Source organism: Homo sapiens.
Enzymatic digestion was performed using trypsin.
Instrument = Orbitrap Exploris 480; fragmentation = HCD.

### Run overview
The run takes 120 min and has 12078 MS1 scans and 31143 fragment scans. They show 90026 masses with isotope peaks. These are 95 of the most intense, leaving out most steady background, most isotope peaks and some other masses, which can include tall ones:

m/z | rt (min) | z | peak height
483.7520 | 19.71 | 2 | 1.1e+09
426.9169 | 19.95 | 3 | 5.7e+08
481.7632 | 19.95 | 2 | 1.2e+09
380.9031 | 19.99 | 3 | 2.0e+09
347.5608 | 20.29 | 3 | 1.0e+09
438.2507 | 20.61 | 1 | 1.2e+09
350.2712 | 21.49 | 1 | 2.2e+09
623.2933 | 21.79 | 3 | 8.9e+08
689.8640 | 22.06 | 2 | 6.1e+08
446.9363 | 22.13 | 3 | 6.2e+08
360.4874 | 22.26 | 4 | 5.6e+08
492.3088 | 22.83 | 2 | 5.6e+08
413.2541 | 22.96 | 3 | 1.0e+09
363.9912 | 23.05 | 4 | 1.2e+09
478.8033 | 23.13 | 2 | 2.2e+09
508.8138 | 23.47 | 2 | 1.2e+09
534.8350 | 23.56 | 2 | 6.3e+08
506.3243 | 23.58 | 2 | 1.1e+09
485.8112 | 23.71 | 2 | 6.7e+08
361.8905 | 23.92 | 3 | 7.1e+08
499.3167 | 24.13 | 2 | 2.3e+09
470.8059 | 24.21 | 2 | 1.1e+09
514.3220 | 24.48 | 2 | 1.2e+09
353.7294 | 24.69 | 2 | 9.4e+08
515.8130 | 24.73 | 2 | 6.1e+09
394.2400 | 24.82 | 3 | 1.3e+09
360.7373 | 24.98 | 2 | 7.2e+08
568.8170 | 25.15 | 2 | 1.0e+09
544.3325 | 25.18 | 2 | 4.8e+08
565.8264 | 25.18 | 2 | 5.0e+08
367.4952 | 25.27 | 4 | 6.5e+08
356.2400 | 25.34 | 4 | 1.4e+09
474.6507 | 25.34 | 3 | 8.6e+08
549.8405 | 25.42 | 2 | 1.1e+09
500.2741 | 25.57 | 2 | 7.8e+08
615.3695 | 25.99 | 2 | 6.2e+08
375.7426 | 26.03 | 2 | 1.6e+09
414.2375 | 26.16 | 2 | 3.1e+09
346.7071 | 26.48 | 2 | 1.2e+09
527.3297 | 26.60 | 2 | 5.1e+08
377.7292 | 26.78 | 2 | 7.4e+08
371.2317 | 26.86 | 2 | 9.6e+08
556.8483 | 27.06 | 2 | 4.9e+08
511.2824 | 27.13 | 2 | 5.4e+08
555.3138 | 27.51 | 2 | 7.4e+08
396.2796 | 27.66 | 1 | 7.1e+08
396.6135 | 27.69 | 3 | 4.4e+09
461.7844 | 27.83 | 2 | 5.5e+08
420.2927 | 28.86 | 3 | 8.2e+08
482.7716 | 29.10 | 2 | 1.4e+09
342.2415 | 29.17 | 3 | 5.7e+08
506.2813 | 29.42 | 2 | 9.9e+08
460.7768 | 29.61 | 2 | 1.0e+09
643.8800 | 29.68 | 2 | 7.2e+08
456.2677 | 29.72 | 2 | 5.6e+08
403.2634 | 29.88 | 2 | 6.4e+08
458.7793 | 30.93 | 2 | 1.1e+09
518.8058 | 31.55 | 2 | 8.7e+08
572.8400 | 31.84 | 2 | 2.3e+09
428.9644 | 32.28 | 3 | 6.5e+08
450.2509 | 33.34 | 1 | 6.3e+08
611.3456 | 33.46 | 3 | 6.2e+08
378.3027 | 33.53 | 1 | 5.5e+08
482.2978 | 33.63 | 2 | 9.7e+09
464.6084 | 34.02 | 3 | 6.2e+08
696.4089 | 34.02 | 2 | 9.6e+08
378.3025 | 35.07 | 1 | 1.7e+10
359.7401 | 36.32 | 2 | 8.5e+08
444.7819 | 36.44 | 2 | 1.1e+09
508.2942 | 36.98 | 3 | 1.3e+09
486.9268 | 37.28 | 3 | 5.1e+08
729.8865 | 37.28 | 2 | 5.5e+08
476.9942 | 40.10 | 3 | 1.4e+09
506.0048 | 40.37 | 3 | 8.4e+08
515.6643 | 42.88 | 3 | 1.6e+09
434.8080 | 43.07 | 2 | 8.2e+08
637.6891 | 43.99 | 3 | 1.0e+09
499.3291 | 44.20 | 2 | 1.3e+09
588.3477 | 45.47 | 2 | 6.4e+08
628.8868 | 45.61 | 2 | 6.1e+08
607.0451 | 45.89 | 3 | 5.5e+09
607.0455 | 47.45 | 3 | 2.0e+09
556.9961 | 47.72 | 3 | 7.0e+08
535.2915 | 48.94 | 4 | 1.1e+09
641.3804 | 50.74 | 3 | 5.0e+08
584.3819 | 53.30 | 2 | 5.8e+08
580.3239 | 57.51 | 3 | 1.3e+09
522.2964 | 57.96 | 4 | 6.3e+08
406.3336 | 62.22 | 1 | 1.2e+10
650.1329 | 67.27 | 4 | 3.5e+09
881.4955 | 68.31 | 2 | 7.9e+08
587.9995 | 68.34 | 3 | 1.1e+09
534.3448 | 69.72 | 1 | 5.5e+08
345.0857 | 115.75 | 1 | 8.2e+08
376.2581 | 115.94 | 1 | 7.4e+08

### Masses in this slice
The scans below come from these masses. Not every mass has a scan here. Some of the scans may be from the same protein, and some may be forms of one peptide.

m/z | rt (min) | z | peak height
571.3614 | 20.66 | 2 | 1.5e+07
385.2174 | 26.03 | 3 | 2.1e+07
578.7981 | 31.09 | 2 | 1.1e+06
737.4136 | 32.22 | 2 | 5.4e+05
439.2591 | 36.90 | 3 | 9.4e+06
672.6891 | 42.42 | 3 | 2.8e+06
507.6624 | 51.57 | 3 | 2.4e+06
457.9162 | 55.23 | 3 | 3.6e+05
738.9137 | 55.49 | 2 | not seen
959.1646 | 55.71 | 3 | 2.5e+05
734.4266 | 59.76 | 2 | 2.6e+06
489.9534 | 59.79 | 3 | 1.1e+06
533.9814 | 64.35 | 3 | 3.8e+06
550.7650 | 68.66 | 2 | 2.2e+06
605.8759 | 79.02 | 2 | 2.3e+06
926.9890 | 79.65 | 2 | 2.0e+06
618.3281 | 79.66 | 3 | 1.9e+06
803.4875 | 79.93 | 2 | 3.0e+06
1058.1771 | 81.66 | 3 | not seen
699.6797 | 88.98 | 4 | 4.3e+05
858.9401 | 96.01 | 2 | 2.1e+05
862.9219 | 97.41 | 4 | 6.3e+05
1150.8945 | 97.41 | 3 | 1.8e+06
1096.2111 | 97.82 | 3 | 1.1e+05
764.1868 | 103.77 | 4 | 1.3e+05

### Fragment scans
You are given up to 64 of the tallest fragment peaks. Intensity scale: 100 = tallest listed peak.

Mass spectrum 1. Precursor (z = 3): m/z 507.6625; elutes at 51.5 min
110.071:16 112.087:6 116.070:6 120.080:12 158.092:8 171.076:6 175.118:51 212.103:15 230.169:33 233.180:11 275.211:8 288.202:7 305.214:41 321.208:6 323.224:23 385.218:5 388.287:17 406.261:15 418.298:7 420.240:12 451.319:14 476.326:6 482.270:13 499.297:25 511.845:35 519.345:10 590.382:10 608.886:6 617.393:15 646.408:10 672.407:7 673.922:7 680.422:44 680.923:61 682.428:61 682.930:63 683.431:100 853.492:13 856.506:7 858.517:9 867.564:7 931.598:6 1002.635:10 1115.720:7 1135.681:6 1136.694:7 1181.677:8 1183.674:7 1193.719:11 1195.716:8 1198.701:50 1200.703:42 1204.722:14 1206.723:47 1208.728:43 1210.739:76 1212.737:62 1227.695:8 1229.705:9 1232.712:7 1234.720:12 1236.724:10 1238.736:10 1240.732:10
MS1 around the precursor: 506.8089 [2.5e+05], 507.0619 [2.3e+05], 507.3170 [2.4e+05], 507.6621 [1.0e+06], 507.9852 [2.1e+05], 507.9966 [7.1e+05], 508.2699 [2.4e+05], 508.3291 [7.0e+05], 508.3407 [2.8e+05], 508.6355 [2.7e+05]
Proposed peptide: (tmtpro)-TLAK(tmtpro)PNIR
P(correct): 0.99
Identified fragments: 175.118 y(1) +R, 288.202 y(2) +I, 499.297 y(4) +PN, 931.598 y(5) +K(tmtpro), 1002.635 y(6) +A, 1115.720 y(7) +L, 406.261 b(1) +(tmtpro)-T, 519.345 b(2) +L, 590.382 b(3) +A, 511.845 b(4)²⁺ +K(tmtpro), 617.393 b(6)²⁺ +PN, 158.092 y(1)-NH3, 385.218 y(3)-NH3, 482.270 y(4)-NH3, 112.087 imm(R-NH3), 305.214 cleaved tag

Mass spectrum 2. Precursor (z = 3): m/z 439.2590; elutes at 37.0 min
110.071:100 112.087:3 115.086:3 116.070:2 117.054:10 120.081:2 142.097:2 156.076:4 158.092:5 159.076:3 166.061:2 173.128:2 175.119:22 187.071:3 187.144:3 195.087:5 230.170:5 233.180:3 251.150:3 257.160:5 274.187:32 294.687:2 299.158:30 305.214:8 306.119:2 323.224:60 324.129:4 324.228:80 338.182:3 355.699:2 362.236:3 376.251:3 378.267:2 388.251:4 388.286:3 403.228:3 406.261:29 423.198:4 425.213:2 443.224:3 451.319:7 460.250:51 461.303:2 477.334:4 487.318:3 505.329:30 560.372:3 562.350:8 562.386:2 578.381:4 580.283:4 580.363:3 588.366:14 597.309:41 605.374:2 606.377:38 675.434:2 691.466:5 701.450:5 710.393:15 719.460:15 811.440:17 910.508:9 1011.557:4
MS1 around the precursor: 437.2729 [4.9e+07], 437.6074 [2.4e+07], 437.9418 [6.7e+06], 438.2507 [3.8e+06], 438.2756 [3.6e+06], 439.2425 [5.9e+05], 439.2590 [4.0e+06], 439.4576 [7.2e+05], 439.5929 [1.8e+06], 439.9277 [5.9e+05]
Proposed peptide: (tmtpro)-TVTLHGEVR
P(correct): 0.99
Identified fragments: 175.119 y(1) +R, 274.187 y(2) +V, 403.228 y(3) +E, 460.250 y(4) +G, 597.309 y(5) +H, 299.158 y(5)²⁺, 710.393 y(6) +L, 355.699 y(6)²⁺, 811.440 y(7) +T, 910.508 y(8) +V, 406.261 b(1) +(tmtpro)-T, 505.329 b(2) +V, 606.377 b(3) +T, 719.460 b(4) +L, 158.092 y(1)-NH3, 257.160 y(2)-NH3, 443.224 y(4)-NH3, 580.283 y(5)-NH3, 487.318 b(2)-H2O, 588.366 b(3)-H2O, 701.450 b(4)-H2O, 378.267 a(1), 477.334 a(2), 578.381 a(3), 691.466 a(4), 159.076 internal-GE-CO, 187.071 internal-GE, 195.087 internal-HG, 251.150 internal-LH, 306.119 internal-HGE-H2O, 324.129 internal-HGE, 423.198 internal-HGEV, 110.071 imm(H), 112.087 imm(R-NH3), 305.214 cleaved tag

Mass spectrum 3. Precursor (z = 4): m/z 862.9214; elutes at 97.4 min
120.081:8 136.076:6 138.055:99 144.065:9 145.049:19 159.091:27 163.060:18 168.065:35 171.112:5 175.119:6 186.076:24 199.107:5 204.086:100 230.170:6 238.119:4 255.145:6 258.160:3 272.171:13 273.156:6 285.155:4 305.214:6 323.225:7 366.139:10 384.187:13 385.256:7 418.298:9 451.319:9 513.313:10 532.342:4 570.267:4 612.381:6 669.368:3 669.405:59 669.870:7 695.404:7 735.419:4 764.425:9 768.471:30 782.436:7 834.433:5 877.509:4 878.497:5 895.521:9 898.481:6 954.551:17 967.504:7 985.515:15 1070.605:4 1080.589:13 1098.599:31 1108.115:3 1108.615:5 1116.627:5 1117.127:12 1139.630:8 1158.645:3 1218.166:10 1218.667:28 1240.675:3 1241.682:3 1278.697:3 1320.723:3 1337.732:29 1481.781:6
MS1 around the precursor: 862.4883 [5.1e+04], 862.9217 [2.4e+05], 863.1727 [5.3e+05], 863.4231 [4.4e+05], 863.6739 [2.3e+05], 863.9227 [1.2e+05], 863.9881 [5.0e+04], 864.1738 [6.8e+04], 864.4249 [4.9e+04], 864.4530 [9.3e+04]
Proposed peptide: (tmtpro)-LN(HexNAc2Hex5)YSLPTGQWVGVQLPR
P(correct): 0.90
Identified fragments: 175.119 y(1) +R, 272.171 y(2) +P, 385.256 y(3) +L, 513.313 y(4) +Q, 612.381 y(5) +V, 669.405 y(6) +G, 768.471 y(7) +V, 954.551 y(8) +W, 1139.630 y(10) +GQ, 1240.675 y(11) +T, 1337.732 y(12) +P, 669.368 y(12)²⁺, 418.298 b(1) +(tmtpro)-L, 532.342 b(2) +N, 695.404 b(3) +Y, 782.436 b(4) +S, 895.521 b(5) +L, 1278.697 b(9), 255.145 y(2)-NH3, 764.425 b(4)-H2O, 877.509 b(5)-H2O, 878.497 b(5)-NH3, 138.055 ox HexNAc fragment, 144.065 ox HexNAc fragment, 168.065 ox HexNAc-2H2O, 186.076 ox HexNAc-H2O, 204.086 ox HexNAc, 366.139 ox HexHexNAc, 1116.627 Y0²⁺, 1218.166 Y1²⁺, 171.112 internal-PT-CO, 199.107 internal-PT, 285.155 internal-GVQ, 384.187 internal-PTGQ, 570.267 internal-PTGQW, 136.076 imm(Y), 159.091 imm(W), 305.214 cleaved tag, 1117.127 Y0²⁺ 13C, 1241.682 y(11) 13C

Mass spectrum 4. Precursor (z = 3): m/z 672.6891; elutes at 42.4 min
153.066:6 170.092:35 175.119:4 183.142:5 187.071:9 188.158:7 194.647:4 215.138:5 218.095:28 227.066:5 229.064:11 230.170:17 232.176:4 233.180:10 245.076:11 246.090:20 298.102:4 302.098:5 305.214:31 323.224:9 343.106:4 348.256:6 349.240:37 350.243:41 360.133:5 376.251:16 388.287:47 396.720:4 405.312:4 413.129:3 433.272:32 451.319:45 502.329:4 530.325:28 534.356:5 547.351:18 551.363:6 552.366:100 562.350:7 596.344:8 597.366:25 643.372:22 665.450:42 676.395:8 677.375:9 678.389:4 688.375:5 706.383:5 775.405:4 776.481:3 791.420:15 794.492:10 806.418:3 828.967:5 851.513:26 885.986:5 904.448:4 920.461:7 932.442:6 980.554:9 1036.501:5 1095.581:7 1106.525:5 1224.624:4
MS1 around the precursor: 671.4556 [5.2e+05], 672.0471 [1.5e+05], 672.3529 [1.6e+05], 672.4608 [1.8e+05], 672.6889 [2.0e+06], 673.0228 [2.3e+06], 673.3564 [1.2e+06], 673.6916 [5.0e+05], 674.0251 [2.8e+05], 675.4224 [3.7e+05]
Proposed peptide: NMNK(tmtpro)EDEGEITK(tmtpro)
P(correct): 0.99
Identified fragments: 451.319 y(1) +K(tmtpro), 552.366 y(2) +T, 665.450 y(3) +I, 794.492 y(4) +E, 851.513 y(5) +G, 980.554 y(6) +E, 1095.581 y(7) +D, 1224.624 y(8) +E, 828.967 y(9)²⁺ +K(tmtpro), 885.986 y(10)²⁺ +N, 246.090 b(2) +NM, 360.133 b(3) +N, 396.720 b(4)²⁺ +K(tmtpro), 1036.501 b(6) +ED, 534.356 y(2)-H2O, 776.481 y(4)-H2O, 229.064 b(2)-NH3, 343.106 b(3)-NH3, 775.405 b(4)-NH3, 904.448 b(5)-NH3, 218.095 a(2), 302.098 internal-DEG, 676.395 internal-NK(tmtpro)E, 677.375 internal-K(tmtpro)ED, 678.389 internal-MNK(tmtpro), 791.420 internal-NK(tmtpro)ED, 806.418 internal-K(tmtpro)EDE, 305.214 cleaved tag

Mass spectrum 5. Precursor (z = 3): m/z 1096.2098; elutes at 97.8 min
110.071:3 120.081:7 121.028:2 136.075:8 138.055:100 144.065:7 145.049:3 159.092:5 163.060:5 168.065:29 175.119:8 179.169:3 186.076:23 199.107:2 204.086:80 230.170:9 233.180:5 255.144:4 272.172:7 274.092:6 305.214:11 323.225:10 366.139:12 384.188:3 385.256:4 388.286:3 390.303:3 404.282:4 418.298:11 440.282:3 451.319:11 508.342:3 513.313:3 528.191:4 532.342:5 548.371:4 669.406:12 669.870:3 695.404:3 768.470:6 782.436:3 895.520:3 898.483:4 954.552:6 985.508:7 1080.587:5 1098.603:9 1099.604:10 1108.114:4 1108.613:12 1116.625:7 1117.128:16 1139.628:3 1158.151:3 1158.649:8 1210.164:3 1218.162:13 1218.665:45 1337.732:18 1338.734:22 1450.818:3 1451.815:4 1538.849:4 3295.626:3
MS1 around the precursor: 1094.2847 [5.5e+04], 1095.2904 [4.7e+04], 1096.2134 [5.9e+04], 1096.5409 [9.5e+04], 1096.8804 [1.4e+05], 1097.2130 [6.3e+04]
Proposed peptide: (tmtpro)-LNYSLPTGQWVGVQLPR carrying about 1054 Da of N-glycan of unsettled composition
P(correct): 0.90
Identified fragments: 175.119 y(1) +R, 272.172 y(2) +P, 385.256 y(3) +L, 513.313 y(4) +Q, 669.406 y(6) +GV, 768.470 y(7) +V, 954.552 y(8) +W, 1139.628 y(10) +GQ, 1337.732 y(12) +PT, 1450.818 y(13) +L, 418.298 b(1) +(tmtpro)-L, 532.342 b(2) +N, 695.404 b(3) +Y, 782.436 b(4) +S, 895.520 b(5) +L, 255.144 y(2)-NH3, 390.303 a(1), 138.055 ox HexNAc fragment, 144.065 ox HexNAc fragment, 168.065 ox HexNAc-2H2O, 186.076 ox HexNAc-H2O, 204.086 ox HexNAc, 366.139 ox HexHexNAc, 528.191 ox Hex2HexNAc, 1116.625 Y0²⁺, 1218.162 Y1²⁺, 199.107 internal-PT, 384.188 internal-PTGQ, 136.075 imm(Y), 159.092 imm(W), 305.214 cleaved tag, 1117.128 Y0²⁺ 13C, 1338.734 y(12) 13C, 1451.815 y(13) 13C

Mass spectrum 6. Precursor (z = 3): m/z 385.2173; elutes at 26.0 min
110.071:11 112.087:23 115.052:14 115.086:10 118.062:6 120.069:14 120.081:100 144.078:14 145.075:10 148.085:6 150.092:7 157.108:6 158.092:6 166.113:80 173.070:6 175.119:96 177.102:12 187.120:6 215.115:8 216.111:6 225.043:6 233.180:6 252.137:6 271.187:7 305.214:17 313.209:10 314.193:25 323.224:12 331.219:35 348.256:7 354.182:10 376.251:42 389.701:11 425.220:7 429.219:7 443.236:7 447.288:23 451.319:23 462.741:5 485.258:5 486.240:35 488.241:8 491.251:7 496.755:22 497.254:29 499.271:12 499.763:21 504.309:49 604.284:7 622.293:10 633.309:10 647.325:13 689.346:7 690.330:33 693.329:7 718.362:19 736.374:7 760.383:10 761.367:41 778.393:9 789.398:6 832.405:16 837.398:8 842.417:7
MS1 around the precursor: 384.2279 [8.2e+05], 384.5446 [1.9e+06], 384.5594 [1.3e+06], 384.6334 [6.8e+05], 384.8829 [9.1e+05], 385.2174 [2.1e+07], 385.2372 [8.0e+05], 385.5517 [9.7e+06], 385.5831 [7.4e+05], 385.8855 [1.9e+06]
Proposed peptide: (tmtpro)-AAGFGDRR
P(correct): 0.99
Identified fragments: 175.119 y(1) +R, 331.219 y(2) +R, 166.113 y(2)²⁺, 252.137 y(4)²⁺ +GD, 354.182 y(6)²⁺ +GF, 778.393 y(7) +A, 389.701 y(7)²⁺, 376.251 b(1) +(tmtpro)-A, 447.288 b(2) +A, 504.309 b(3) +G, 157.108 y(1)-H2O, 158.092 y(1)-NH3, 313.209 y(2)-H2O, 314.193 y(2)-NH3, 429.219 y(3)-NH3, 215.115 y(3)-NH3²⁺, 485.258 y(4)-H2O, 486.240 y(4)-NH3, 633.309 y(5)-NH3, 689.346 y(6)-H2O, 690.330 y(6)-NH3, 760.383 y(7)-H2O, 761.367 y(7)-NH3, 348.256 a(1), 112.087 imm(R-NH3), 120.081 imm(F), 305.214 cleaved tag

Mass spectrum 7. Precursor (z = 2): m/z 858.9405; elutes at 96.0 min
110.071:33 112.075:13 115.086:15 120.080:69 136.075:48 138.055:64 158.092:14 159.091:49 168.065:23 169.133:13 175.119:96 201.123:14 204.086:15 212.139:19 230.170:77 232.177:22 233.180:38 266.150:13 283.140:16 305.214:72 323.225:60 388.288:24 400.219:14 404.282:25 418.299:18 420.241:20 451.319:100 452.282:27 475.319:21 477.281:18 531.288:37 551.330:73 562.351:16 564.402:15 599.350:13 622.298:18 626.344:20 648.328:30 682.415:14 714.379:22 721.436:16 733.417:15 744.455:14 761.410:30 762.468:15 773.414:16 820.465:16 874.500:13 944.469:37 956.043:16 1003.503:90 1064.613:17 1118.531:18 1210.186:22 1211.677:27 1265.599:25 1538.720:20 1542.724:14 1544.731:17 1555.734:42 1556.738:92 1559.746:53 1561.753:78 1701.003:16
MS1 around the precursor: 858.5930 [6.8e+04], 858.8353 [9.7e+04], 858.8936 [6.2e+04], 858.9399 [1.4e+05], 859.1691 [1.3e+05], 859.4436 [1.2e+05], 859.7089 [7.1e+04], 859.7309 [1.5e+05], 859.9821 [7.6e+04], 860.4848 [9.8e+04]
Proposed peptide: (tmtpro)-FFDTELENLER
P(correct): 0.99
Identified fragments: 175.119 y(1) +R, 531.288 y(4) +NLE, 773.414 y(6) +LE, 1003.503 y(8) +TE, 1118.531 y(9) +D, 1265.599 y(10) +F, 452.282 b(1) +(tmtpro)-F, 599.350 b(2) +F, 714.379 b(3) +D, 944.469 b(5) +TE, 158.092 y(1)-NH3, 400.219 y(3)-NH3, 120.080 imm(F), 305.214 cleaved tag

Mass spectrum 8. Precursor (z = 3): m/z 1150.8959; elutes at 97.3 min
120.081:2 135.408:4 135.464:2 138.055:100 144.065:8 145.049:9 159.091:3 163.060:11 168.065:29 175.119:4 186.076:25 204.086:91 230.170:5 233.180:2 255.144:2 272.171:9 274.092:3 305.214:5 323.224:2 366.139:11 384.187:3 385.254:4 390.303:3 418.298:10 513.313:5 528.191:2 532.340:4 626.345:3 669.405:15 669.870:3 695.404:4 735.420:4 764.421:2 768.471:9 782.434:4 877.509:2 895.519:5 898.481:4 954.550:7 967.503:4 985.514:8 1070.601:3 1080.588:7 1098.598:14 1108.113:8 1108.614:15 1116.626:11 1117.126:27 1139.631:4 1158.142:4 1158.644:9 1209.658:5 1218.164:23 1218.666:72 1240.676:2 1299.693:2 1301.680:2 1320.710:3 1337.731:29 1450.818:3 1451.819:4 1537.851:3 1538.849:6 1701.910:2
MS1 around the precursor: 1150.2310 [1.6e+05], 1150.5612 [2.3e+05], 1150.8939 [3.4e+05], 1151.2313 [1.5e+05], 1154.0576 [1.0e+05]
Proposed peptide: (tmtpro)-LNYSLPTGQWVGVQLPR plus an N-glycan near 1216 Da; its composition is open, taking the precursor as the M+2 isotope peak
P(correct): 0.90
Identified fragments: 175.119 y(1) +R, 272.171 y(2) +P, 385.254 y(3) +L, 513.313 y(4) +Q, 669.405 y(6) +GV, 768.471 y(7) +V, 954.550 y(8) +W, 1139.631 y(10) +GQ, 1240.676 y(11) +T, 1337.731 y(12) +P, 1450.818 y(13) +L, 1537.851 y(14) +S, 418.298 b(1) +(tmtpro)-L, 532.340 b(2) +N, 695.404 b(3) +Y, 782.434 b(4) +S, 895.519 b(5) +L, 255.144 y(2)-NH3, 1320.710 y(12)-NH3, 764.421 b(4)-H2O, 877.509 b(5)-H2O, 390.303 a(1), 138.055 ox HexNAc fragment, 144.065 ox HexNAc fragment, 168.065 ox HexNAc-2H2O, 186.076 ox HexNAc-H2O, 204.086 ox HexNAc, 366.139 ox HexHexNAc, 528.191 ox Hex2HexNAc, 1116.626 Y0²⁺, 1218.164 Y1²⁺, 384.187 internal-PTGQ, 159.091 imm(W), 305.214 cleaved tag, 1117.126 Y0²⁺ 13C, 1451.819 y(13) 13C, 1538.849 y(14) 13C

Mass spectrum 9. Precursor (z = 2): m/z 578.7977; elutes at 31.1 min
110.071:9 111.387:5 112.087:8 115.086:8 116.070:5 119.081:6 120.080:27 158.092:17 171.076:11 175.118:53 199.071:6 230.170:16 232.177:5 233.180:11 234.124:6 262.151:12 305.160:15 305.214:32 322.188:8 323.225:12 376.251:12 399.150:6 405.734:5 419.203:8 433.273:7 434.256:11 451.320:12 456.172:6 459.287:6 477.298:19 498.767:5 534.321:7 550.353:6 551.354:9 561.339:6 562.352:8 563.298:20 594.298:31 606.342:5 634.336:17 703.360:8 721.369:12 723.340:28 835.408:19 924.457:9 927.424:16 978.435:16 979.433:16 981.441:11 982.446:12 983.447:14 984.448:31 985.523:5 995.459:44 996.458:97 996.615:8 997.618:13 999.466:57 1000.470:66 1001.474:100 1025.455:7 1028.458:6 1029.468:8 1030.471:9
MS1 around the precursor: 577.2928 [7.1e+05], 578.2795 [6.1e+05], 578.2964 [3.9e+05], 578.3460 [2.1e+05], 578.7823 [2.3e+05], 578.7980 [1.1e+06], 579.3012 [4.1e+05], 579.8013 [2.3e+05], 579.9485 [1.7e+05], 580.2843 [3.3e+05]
Proposed peptide: (tmtpro)-EEASNFR
P(correct): 0.99
Identified fragments: 175.118 y(1) +R, 322.188 y(2) +F, 594.298 y(5) +ASN, 723.340 y(6) +E, 434.256 b(1) +(tmtpro)-E, 563.298 b(2) +E, 634.336 b(3) +A, 721.369 b(4) +S, 835.408 b(5) +N, 158.092 y(1)-NH3, 305.160 y(2)-NH3, 419.203 y(3)-NH3, 703.360 b(4)-H2O, 606.342 a(3), 112.087 imm(R-NH3), 120.080 imm(F), 305.214 cleaved tag

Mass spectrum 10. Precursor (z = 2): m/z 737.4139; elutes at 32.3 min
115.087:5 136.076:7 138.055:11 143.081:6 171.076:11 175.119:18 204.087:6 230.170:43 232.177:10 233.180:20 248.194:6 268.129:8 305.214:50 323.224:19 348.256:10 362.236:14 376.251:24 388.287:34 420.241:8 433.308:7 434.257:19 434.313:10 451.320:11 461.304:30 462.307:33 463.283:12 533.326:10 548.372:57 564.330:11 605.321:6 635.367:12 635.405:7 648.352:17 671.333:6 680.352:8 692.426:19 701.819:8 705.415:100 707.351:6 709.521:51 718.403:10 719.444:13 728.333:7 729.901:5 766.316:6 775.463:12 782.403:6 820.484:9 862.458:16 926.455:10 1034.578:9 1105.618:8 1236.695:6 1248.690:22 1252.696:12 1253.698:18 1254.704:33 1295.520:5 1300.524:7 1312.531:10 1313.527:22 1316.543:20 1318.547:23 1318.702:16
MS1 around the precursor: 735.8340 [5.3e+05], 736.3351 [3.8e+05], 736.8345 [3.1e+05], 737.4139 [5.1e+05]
Proposed peptide: (tmtpro)-ASTAM(ox)GSPK(tmtpro)
P(correct): 0.99
Identified fragments: 451.320 y(1) +K(tmtpro), 548.372 y(2) +P, 635.405 y(3) +S, 692.426 y(4) +G, 376.251 b(1) +(tmtpro)-A, 463.283 b(2) +S, 564.330 b(3) +T, 635.367 b(4) +A, 782.403 b(5) +M(ox), 926.455 b(7) +GS, 433.308 y(1)-H2O, 775.463 y(5)-CH4SO, 1034.578 y(8)-CH4SO, 718.403 b(5)-CH4SO, 862.458 b(7)-CH4SO, 348.256 a(1), 705.415 precursor-CH4SO²⁺, 305.214 cleaved tag

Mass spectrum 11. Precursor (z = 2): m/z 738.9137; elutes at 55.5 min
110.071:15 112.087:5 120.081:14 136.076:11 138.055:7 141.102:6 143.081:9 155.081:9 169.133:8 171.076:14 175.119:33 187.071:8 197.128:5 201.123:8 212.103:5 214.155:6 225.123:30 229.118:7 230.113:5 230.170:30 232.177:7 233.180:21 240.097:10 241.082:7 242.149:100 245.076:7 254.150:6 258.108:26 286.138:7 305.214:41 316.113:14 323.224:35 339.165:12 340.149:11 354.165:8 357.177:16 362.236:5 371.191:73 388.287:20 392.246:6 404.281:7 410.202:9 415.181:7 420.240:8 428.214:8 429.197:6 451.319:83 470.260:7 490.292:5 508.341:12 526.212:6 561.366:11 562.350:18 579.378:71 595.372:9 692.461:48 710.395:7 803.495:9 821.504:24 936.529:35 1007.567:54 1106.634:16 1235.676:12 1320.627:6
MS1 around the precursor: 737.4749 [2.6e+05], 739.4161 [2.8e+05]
Proposed peptide: IQEVADELQK(tmtpro)
P(correct): 0.99
Identified fragments: 451.319 y(1) +K(tmtpro), 579.378 y(2) +Q, 692.461 y(3) +L, 821.504 y(4) +E, 936.529 y(5) +D, 1007.567 y(6) +A, 1106.634 y(7) +V, 1235.676 y(8) +E, 242.149 b(2) +IQ, 371.191 b(3) +E, 470.260 b(4) +V, 561.366 y(2)-H2O, 562.350 y(2)-NH3, 803.495 y(4)-H2O, 225.123 b(2)-NH3, 354.165 b(3)-NH3, 214.155 a(2), 187.071 internal-AD, 201.123 internal-EV-CO, 229.118 internal-EV, 230.113 internal-QE-CO, 240.097 internal-QE-H2O, 245.076 internal-DE, 258.108 internal-QE, 286.138 internal-VAD, 316.113 internal-ADE, 339.165 internal-QEV-H2O, 357.177 internal-QEV, 415.181 internal-EVAD, 428.214 internal-QEVA, 429.197 internal-ADEL, 305.214 cleaved tag

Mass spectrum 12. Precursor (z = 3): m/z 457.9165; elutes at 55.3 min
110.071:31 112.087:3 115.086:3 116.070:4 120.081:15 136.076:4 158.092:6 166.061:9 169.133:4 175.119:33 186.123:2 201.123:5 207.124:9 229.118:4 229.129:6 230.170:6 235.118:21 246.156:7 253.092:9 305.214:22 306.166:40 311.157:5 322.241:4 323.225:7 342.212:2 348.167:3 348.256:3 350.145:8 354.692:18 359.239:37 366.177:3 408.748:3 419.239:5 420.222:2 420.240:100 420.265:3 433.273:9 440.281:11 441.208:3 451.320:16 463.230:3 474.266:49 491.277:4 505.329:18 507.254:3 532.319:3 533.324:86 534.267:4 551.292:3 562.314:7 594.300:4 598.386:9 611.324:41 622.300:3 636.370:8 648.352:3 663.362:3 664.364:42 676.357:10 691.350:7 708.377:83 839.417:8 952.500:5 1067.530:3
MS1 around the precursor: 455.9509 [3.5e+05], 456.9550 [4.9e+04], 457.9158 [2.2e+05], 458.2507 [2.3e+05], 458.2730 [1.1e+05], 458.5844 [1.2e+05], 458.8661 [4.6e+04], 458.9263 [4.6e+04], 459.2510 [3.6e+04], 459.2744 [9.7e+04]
Proposed peptide: (tmtpro)-DLMPHDLAR
P(correct): 0.99
Identified fragments: 175.119 y(1) +R, 246.156 y(2) +A, 359.239 y(3) +L, 474.266 y(4) +D, 611.324 y(5) +H, 306.166 y(5)²⁺, 708.377 y(6) +P, 354.692 y(6)²⁺, 839.417 y(7) +M, 952.500 y(8) +L, 420.240 b(1) +(tmtpro)-D, 533.324 b(2) +L, 664.364 b(3) +M, 507.254 b(6)²⁺ +PHD, 158.092 y(1)-NH3, 229.129 y(2)-NH3, 342.212 y(3)-NH3, 594.300 y(5)-NH3, 691.350 y(6)-NH3, 505.329 a(2), 636.370 a(3), 201.123 internal-DL-CO, 207.124 internal-PH-CO, 229.118 internal-DL, 235.118 internal-PH, 253.092 internal-HD, 350.145 internal-PHD, 366.177 internal-HDL, 463.230 internal-PHDL, 534.267 internal-PHDLA, 110.071 imm(H), 112.087 imm(R-NH3), 305.214 cleaved tag

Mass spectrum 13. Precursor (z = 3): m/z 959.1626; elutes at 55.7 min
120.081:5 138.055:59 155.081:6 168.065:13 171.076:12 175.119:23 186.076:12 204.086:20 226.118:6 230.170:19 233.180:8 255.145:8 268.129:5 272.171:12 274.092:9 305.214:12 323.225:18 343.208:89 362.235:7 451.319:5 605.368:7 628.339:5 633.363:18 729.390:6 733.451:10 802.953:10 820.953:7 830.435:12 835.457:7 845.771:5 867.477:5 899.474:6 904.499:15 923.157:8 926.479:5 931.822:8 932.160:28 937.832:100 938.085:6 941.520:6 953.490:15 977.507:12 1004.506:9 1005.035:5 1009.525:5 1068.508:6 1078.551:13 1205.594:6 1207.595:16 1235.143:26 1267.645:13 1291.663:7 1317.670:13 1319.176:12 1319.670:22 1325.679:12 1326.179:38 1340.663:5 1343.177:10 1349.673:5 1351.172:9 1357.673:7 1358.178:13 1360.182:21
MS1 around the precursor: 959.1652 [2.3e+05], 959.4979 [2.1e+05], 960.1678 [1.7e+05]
Proposed peptide: (tmtpro)-RGDM(ox)SSNPAK(tmtpro)ETFTTGLDAPR
P(correct): 0.99
Identified fragments: 175.119 y(1) +R, 272.171 y(2) +P, 343.208 y(3) +A, 628.339 y(6) +GLD, 729.390 y(7) +T, 830.435 y(8) +T, 977.507 y(9) +F, 1078.551 y(10) +T, 1207.595 y(11) +E, 904.499 y(14)²⁺ +PAK(tmtpro), 1005.035 y(16)²⁺ +SN, 633.363 b(3) +(tmtpro)-RGD, 1068.508 b(7), 899.474 b(11)²⁺, 255.145 y(2)-NH3, 1004.506 b(7)-CH4SO, 605.368 a(3), 937.832 precursor-CH4SO³⁺, 953.490 precursor-NH3³⁺, 120.081 imm(F), 305.214 cleaved tag

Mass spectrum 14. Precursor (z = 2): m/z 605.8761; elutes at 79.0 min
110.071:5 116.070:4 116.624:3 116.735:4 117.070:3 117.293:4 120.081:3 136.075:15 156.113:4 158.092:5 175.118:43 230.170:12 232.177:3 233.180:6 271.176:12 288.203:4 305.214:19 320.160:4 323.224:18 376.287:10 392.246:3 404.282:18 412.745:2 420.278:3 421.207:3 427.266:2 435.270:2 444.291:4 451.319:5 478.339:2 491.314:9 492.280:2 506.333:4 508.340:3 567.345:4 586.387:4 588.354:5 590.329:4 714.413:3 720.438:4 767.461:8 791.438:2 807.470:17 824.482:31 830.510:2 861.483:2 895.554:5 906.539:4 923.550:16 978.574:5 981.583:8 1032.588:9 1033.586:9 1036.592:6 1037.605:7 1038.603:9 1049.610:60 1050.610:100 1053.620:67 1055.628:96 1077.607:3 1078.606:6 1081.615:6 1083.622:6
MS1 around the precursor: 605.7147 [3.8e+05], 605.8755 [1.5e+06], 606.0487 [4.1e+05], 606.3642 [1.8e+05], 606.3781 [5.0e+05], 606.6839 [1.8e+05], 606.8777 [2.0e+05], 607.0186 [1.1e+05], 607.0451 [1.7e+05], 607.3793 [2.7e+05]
Proposed peptide: (tmtpro)-VSIYGVIR
P(correct): 0.99
Identified fragments: 175.118 y(1) +R, 288.203 y(2) +I, 444.291 y(4) +GV, 720.438 y(6) +IY, 807.470 y(7) +S, 404.282 b(1) +(tmtpro)-V, 491.314 b(2) +S, 767.461 b(4) +IY, 824.482 b(5) +G, 923.550 b(6) +V, 158.092 y(1)-NH3, 271.176 y(2)-NH3, 427.266 y(4)-NH3, 590.329 y(5)-NH3, 586.387 b(3)-H2O, 376.287 a(1), 895.554 a(6), 320.160 internal-YGV, 421.207 internal-SIYG, 136.075 imm(Y), 305.214 cleaved tag

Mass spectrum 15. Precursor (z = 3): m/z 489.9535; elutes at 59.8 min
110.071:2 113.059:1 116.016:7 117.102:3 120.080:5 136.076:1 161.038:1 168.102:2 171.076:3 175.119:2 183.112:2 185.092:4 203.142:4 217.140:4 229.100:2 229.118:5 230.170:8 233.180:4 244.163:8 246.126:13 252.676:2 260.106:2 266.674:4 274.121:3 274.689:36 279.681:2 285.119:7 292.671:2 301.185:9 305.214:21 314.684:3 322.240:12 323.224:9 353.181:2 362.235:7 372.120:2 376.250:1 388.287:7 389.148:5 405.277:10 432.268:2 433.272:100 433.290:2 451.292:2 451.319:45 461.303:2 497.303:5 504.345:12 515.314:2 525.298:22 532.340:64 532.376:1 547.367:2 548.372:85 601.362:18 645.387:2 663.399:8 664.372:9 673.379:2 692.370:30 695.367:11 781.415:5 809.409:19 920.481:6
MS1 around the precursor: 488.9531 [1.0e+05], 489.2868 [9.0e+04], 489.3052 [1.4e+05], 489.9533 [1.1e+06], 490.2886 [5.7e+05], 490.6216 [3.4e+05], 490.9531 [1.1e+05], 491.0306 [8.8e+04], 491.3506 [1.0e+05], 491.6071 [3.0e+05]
Proposed peptide: (tmtpro)-QVC(cam)IDPK(tmtpro)
P(correct): 0.99
Identified fragments: 451.319 y(1) +K(tmtpro), 548.372 y(2) +P, 274.689 y(2)²⁺, 663.399 y(3) +D, 433.272 b(1) +(tmtpro)-Q, 532.340 b(2) +V, 692.370 b(3) +C(cam), 920.481 b(5) +ID, 645.387 y(3)-H2O, 515.314 b(2)-NH3, 405.277 a(1), 504.345 a(2), 664.372 a(3), 229.118 internal-ID, 246.126 internal-C(cam)I-CO, 260.106 internal-VC(cam), 274.121 internal-C(cam)I, 389.148 internal-C(cam)ID, 305.214 cleaved tag

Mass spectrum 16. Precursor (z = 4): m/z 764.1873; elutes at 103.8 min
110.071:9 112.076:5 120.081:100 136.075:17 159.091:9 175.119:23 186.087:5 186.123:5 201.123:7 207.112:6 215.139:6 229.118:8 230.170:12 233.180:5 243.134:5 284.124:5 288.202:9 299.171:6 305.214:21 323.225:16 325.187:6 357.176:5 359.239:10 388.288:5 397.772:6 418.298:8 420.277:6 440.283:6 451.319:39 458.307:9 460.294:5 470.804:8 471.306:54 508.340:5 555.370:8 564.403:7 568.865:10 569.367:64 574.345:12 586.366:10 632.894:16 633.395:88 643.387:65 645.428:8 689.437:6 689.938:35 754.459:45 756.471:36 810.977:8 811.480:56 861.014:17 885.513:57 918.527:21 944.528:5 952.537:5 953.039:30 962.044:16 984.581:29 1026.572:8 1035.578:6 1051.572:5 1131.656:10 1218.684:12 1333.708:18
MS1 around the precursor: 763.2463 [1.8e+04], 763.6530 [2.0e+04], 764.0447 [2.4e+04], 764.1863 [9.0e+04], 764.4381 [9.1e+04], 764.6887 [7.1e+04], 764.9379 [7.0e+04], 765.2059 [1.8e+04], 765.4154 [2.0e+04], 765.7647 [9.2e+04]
Proposed peptide: (tmtpro)-GK(tmtpro)FPVQLENVDSFVELGQVALR
P(correct): 0.99
Identified fragments: 175.119 y(1) +R, 288.202 y(2) +L, 359.239 y(3) +A, 458.307 y(4) +V, 586.366 y(5) +Q, 643.387 y(6) +G, 756.471 y(7) +L, 885.513 y(8) +E, 984.581 y(9) +V, 1131.656 y(10) +F, 1218.684 y(11) +S, 1333.708 y(12) +D, 397.772 b(2)²⁺ +(tmtpro)-GK(tmtpro), 471.306 b(3)²⁺ +F, 569.367 b(5)²⁺ +PV, 633.395 b(6)²⁺ +Q, 689.938 b(7)²⁺ +L, 754.459 b(8)²⁺ +E, 811.480 b(9)²⁺ +N, 861.014 b(10)²⁺ +V, 918.527 b(11)²⁺ +D, 962.044 b(12)²⁺ +S, 1035.578 b(13)²⁺ +F, 953.039 b(12)-H2O²⁺, 1026.572 b(13)-H2O²⁺, 186.087 internal-GQ, 201.123 internal-VE-CO, 215.139 internal-LE-CO, 229.118 internal-VE, 243.134 internal-LE, 299.171 internal-LGQ, 325.187 internal-PVQ, 357.176 internal-LEN, 120.081 imm(F), 305.214 cleaved tag

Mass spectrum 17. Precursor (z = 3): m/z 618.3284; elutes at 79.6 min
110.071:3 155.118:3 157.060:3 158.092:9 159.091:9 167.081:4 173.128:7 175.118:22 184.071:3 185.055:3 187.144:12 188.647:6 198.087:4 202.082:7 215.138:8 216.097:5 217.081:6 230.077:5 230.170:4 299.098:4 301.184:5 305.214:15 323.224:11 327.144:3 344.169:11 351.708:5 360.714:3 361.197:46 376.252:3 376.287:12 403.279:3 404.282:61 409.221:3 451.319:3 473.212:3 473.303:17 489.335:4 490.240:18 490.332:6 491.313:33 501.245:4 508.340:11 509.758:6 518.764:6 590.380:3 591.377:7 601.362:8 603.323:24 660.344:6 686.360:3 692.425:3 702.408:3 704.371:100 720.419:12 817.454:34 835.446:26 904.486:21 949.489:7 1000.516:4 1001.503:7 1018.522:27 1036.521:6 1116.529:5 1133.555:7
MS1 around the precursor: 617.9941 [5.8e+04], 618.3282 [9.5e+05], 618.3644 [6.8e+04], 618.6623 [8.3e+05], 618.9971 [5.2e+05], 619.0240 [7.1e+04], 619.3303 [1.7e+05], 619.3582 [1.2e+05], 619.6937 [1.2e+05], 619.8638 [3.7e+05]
Proposed peptide: (tmtpro)-VSQTDNSITLEWR
P(correct): 0.99
Identified fragments: 175.118 y(1) +R, 361.197 y(2) +W, 490.240 y(3) +E, 603.323 y(4) +L, 704.371 y(5) +T, 817.454 y(6) +I, 904.486 y(7) +S, 1018.522 y(8) +N, 1133.555 y(9) +D, 404.282 b(1) +(tmtpro)-V, 491.313 b(2) +S, 720.419 b(4) +QT, 835.446 b(5) +D, 949.489 b(6) +N, 1036.521 b(7) +S, 158.092 y(1)-NH3, 344.169 y(2)-NH3, 473.212 y(3)-NH3, 686.360 y(5)-H2O, 1000.516 y(8)-H2O, 1001.503 y(8)-NH3, 1116.529 y(9)-NH3, 473.303 b(2)-H2O, 601.362 b(3)-H2O, 702.408 b(4)-H2O, 376.287 a(1), 591.377 a(3), 692.425 a(4), 184.071 internal-NS-H2O, 187.144 internal-IT-CO, 198.087 internal-SQ-H2O, 202.082 internal-NS, 215.138 internal-IT, 216.097 internal-SQ, 217.081 internal-TD, 230.077 internal-DN, 159.091 imm(W), 305.214 cleaved tag

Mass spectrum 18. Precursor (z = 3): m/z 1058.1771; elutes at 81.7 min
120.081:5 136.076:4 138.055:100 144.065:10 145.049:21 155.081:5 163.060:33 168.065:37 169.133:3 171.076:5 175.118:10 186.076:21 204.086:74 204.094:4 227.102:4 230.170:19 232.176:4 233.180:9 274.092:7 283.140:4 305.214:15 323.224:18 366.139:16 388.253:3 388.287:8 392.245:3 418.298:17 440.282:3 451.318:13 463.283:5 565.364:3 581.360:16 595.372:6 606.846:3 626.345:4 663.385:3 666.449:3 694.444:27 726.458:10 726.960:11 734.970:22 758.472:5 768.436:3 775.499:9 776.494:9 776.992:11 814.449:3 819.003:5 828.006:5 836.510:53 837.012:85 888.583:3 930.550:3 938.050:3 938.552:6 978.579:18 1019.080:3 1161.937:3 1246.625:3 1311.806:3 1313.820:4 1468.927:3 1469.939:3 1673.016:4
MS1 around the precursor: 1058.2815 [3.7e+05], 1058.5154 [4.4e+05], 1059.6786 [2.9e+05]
Proposed peptide: (tmtpro)-IYIPLN(HexNAc2Hex8)K(tmtpro) via the M+1 peak
P(correct): 0.90
Identified fragments: 451.318 y(1) +K(tmtpro), 565.364 y(2) +N, 775.499 y(4) +PL, 388.253 y(4)²⁺, 888.583 y(5) +I, 418.298 b(1) +(tmtpro)-I, 581.360 b(2) +Y, 694.444 b(3) +I, 758.472 y(4)-NH3, 666.449 a(3), 138.055 ox HexNAc fragment, 144.065 ox HexNAc fragment, 168.065 ox HexNAc-2H2O, 186.076 ox HexNAc-H2O, 204.086 ox HexNAc, 366.139 ox HexHexNAc, 734.970 Y0²⁺, 836.510 Y1²⁺, 938.050 Y2²⁺, 1019.080 Y3²⁺, 1468.927 Y0, 136.076 imm(Y), 305.214 cleaved tag, 837.012 Y1²⁺ 13C, 938.552 Y2²⁺ 13C, 1469.939 Y0 13C

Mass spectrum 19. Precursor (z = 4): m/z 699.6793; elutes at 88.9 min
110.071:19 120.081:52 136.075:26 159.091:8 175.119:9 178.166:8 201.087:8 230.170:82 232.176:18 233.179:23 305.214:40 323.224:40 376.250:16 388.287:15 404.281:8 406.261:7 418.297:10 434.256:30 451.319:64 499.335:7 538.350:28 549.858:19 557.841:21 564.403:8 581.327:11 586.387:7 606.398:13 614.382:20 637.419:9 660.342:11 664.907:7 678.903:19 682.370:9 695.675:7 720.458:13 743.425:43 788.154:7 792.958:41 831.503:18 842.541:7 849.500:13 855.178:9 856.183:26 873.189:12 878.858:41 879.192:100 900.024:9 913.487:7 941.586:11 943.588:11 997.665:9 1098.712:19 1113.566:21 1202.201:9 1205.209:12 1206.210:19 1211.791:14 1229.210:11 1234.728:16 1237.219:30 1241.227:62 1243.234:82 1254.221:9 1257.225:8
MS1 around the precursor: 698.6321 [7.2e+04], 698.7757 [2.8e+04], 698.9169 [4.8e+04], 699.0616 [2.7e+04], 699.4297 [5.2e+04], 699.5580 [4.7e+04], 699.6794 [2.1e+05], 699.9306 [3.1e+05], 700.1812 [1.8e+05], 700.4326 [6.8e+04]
Proposed peptide: (tmtpro)-EFTK(tmtpro)LEEVLTNK(tmtpro)K(tmtpro)
P(correct): 0.99
Identified fragments: 451.319 y(1) +K(tmtpro), 997.665 y(3) +NK(tmtpro), 499.335 y(3)²⁺, 1098.712 y(4) +T, 549.858 y(4)²⁺, 1211.791 y(5) +L, 606.398 y(5)²⁺, 720.458 y(7)²⁺ +EV, 788.154 y(12)³⁺, 434.256 b(1) +(tmtpro)-E, 581.327 b(2) +F, 682.370 b(3) +T, 557.841 b(4)²⁺ +K(tmtpro), 614.382 b(5)²⁺ +L, 678.903 b(6)²⁺ +E, 743.425 b(7)²⁺ +E, 792.958 b(8)²⁺ +V, 849.500 b(9)²⁺ +L, 900.024 b(10)²⁺ +T, 406.261 a(1), 120.081 imm(F), 305.214 cleaved tag

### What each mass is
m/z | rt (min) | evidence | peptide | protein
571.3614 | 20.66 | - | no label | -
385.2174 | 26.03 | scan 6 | (tmtpro)-AAGFGDRR | TNC
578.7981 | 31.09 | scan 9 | (tmtpro)-EEASNFR | PSMA3
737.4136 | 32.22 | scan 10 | (tmtpro)-ASTAM(ox)GSPK(tmtpro) | a variant or close relative of TNC
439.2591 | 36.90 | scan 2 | (tmtpro)-TVTLHGEVR | TNC
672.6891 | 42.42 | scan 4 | NMNK(tmtpro)EDEGEITK(tmtpro) | TNC
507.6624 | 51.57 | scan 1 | (tmtpro)-TLAK(tmtpro)PNIR | HADHB
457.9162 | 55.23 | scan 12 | (tmtpro)-DLMPHDLAR | HADHB
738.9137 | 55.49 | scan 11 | IQEVADELQK(tmtpro) | ARF4
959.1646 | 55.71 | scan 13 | (tmtpro)-RGDM(ox)SSNPAK(tmtpro)ETFTTGLDAPR | TNC
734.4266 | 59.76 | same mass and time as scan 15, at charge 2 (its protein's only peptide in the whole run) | (tmtpro)-QVC(cam)IDPK(tmtpro) | CXCL12 (rests on one peptide)
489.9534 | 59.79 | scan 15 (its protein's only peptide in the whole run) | (tmtpro)-QVC(cam)IDPK(tmtpro) | CXCL12 (rests on one peptide)
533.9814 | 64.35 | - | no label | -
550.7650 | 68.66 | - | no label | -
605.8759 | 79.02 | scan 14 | (tmtpro)-VSIYGVIR | TNC
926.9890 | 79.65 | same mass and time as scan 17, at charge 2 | (tmtpro)-VSQTDNSITLEWR | TNC
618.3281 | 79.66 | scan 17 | (tmtpro)-VSQTDNSITLEWR | TNC
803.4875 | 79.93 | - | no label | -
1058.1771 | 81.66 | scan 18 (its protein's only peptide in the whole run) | (tmtpro)-IYIPLN(HexNAc2Hex8)K(tmtpro) via the M+1 peak | NCSTN (rests on one peptide)
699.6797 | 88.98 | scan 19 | (tmtpro)-EFTK(tmtpro)LEEVLTNK(tmtpro)K(tmtpro) | GSTO1
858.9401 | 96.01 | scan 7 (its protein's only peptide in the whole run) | (tmtpro)-FFDTELENLER | STK10 (rests on one peptide)
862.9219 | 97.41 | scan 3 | (tmtpro)-LN(HexNAc2Hex5)YSLPTGQWVGVQLPR | TNC
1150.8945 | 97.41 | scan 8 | (tmtpro)-LNYSLPTGQWVGVQLPR with an N-glycan of about 1216 Da, composition not settled, taking the precursor as the M+2 isotope peak | TNC
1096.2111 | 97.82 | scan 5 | (tmtpro)-LNYSLPTGQWVGVQLPR carrying about 1054 Da of N-glycan of unsettled composition | TNC
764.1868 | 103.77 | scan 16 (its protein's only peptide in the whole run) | (tmtpro)-GK(tmtpro)FPVQLENVDSFVELGQVALR | NCSTN (rests on one peptide)

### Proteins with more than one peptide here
- Scans 1 and 12: 2 peptides of Trifunctional enzyme subunit beta, mitochondrial (HADHB, P55084). These scans cover residues 45-52 and 73-81 of its 474 residues.
- Scans 2, 3, 4, 5, 6, 8, 10, 13, 14 and 17: 8 peptides of Tenascin (TNC, P24821) or of its close relatives.
- Scans 16 and 18: 2 peptides of Nicastrin (NCSTN, Q92542). These scans cover residues 40-46 and 350-371 of its 709 residues.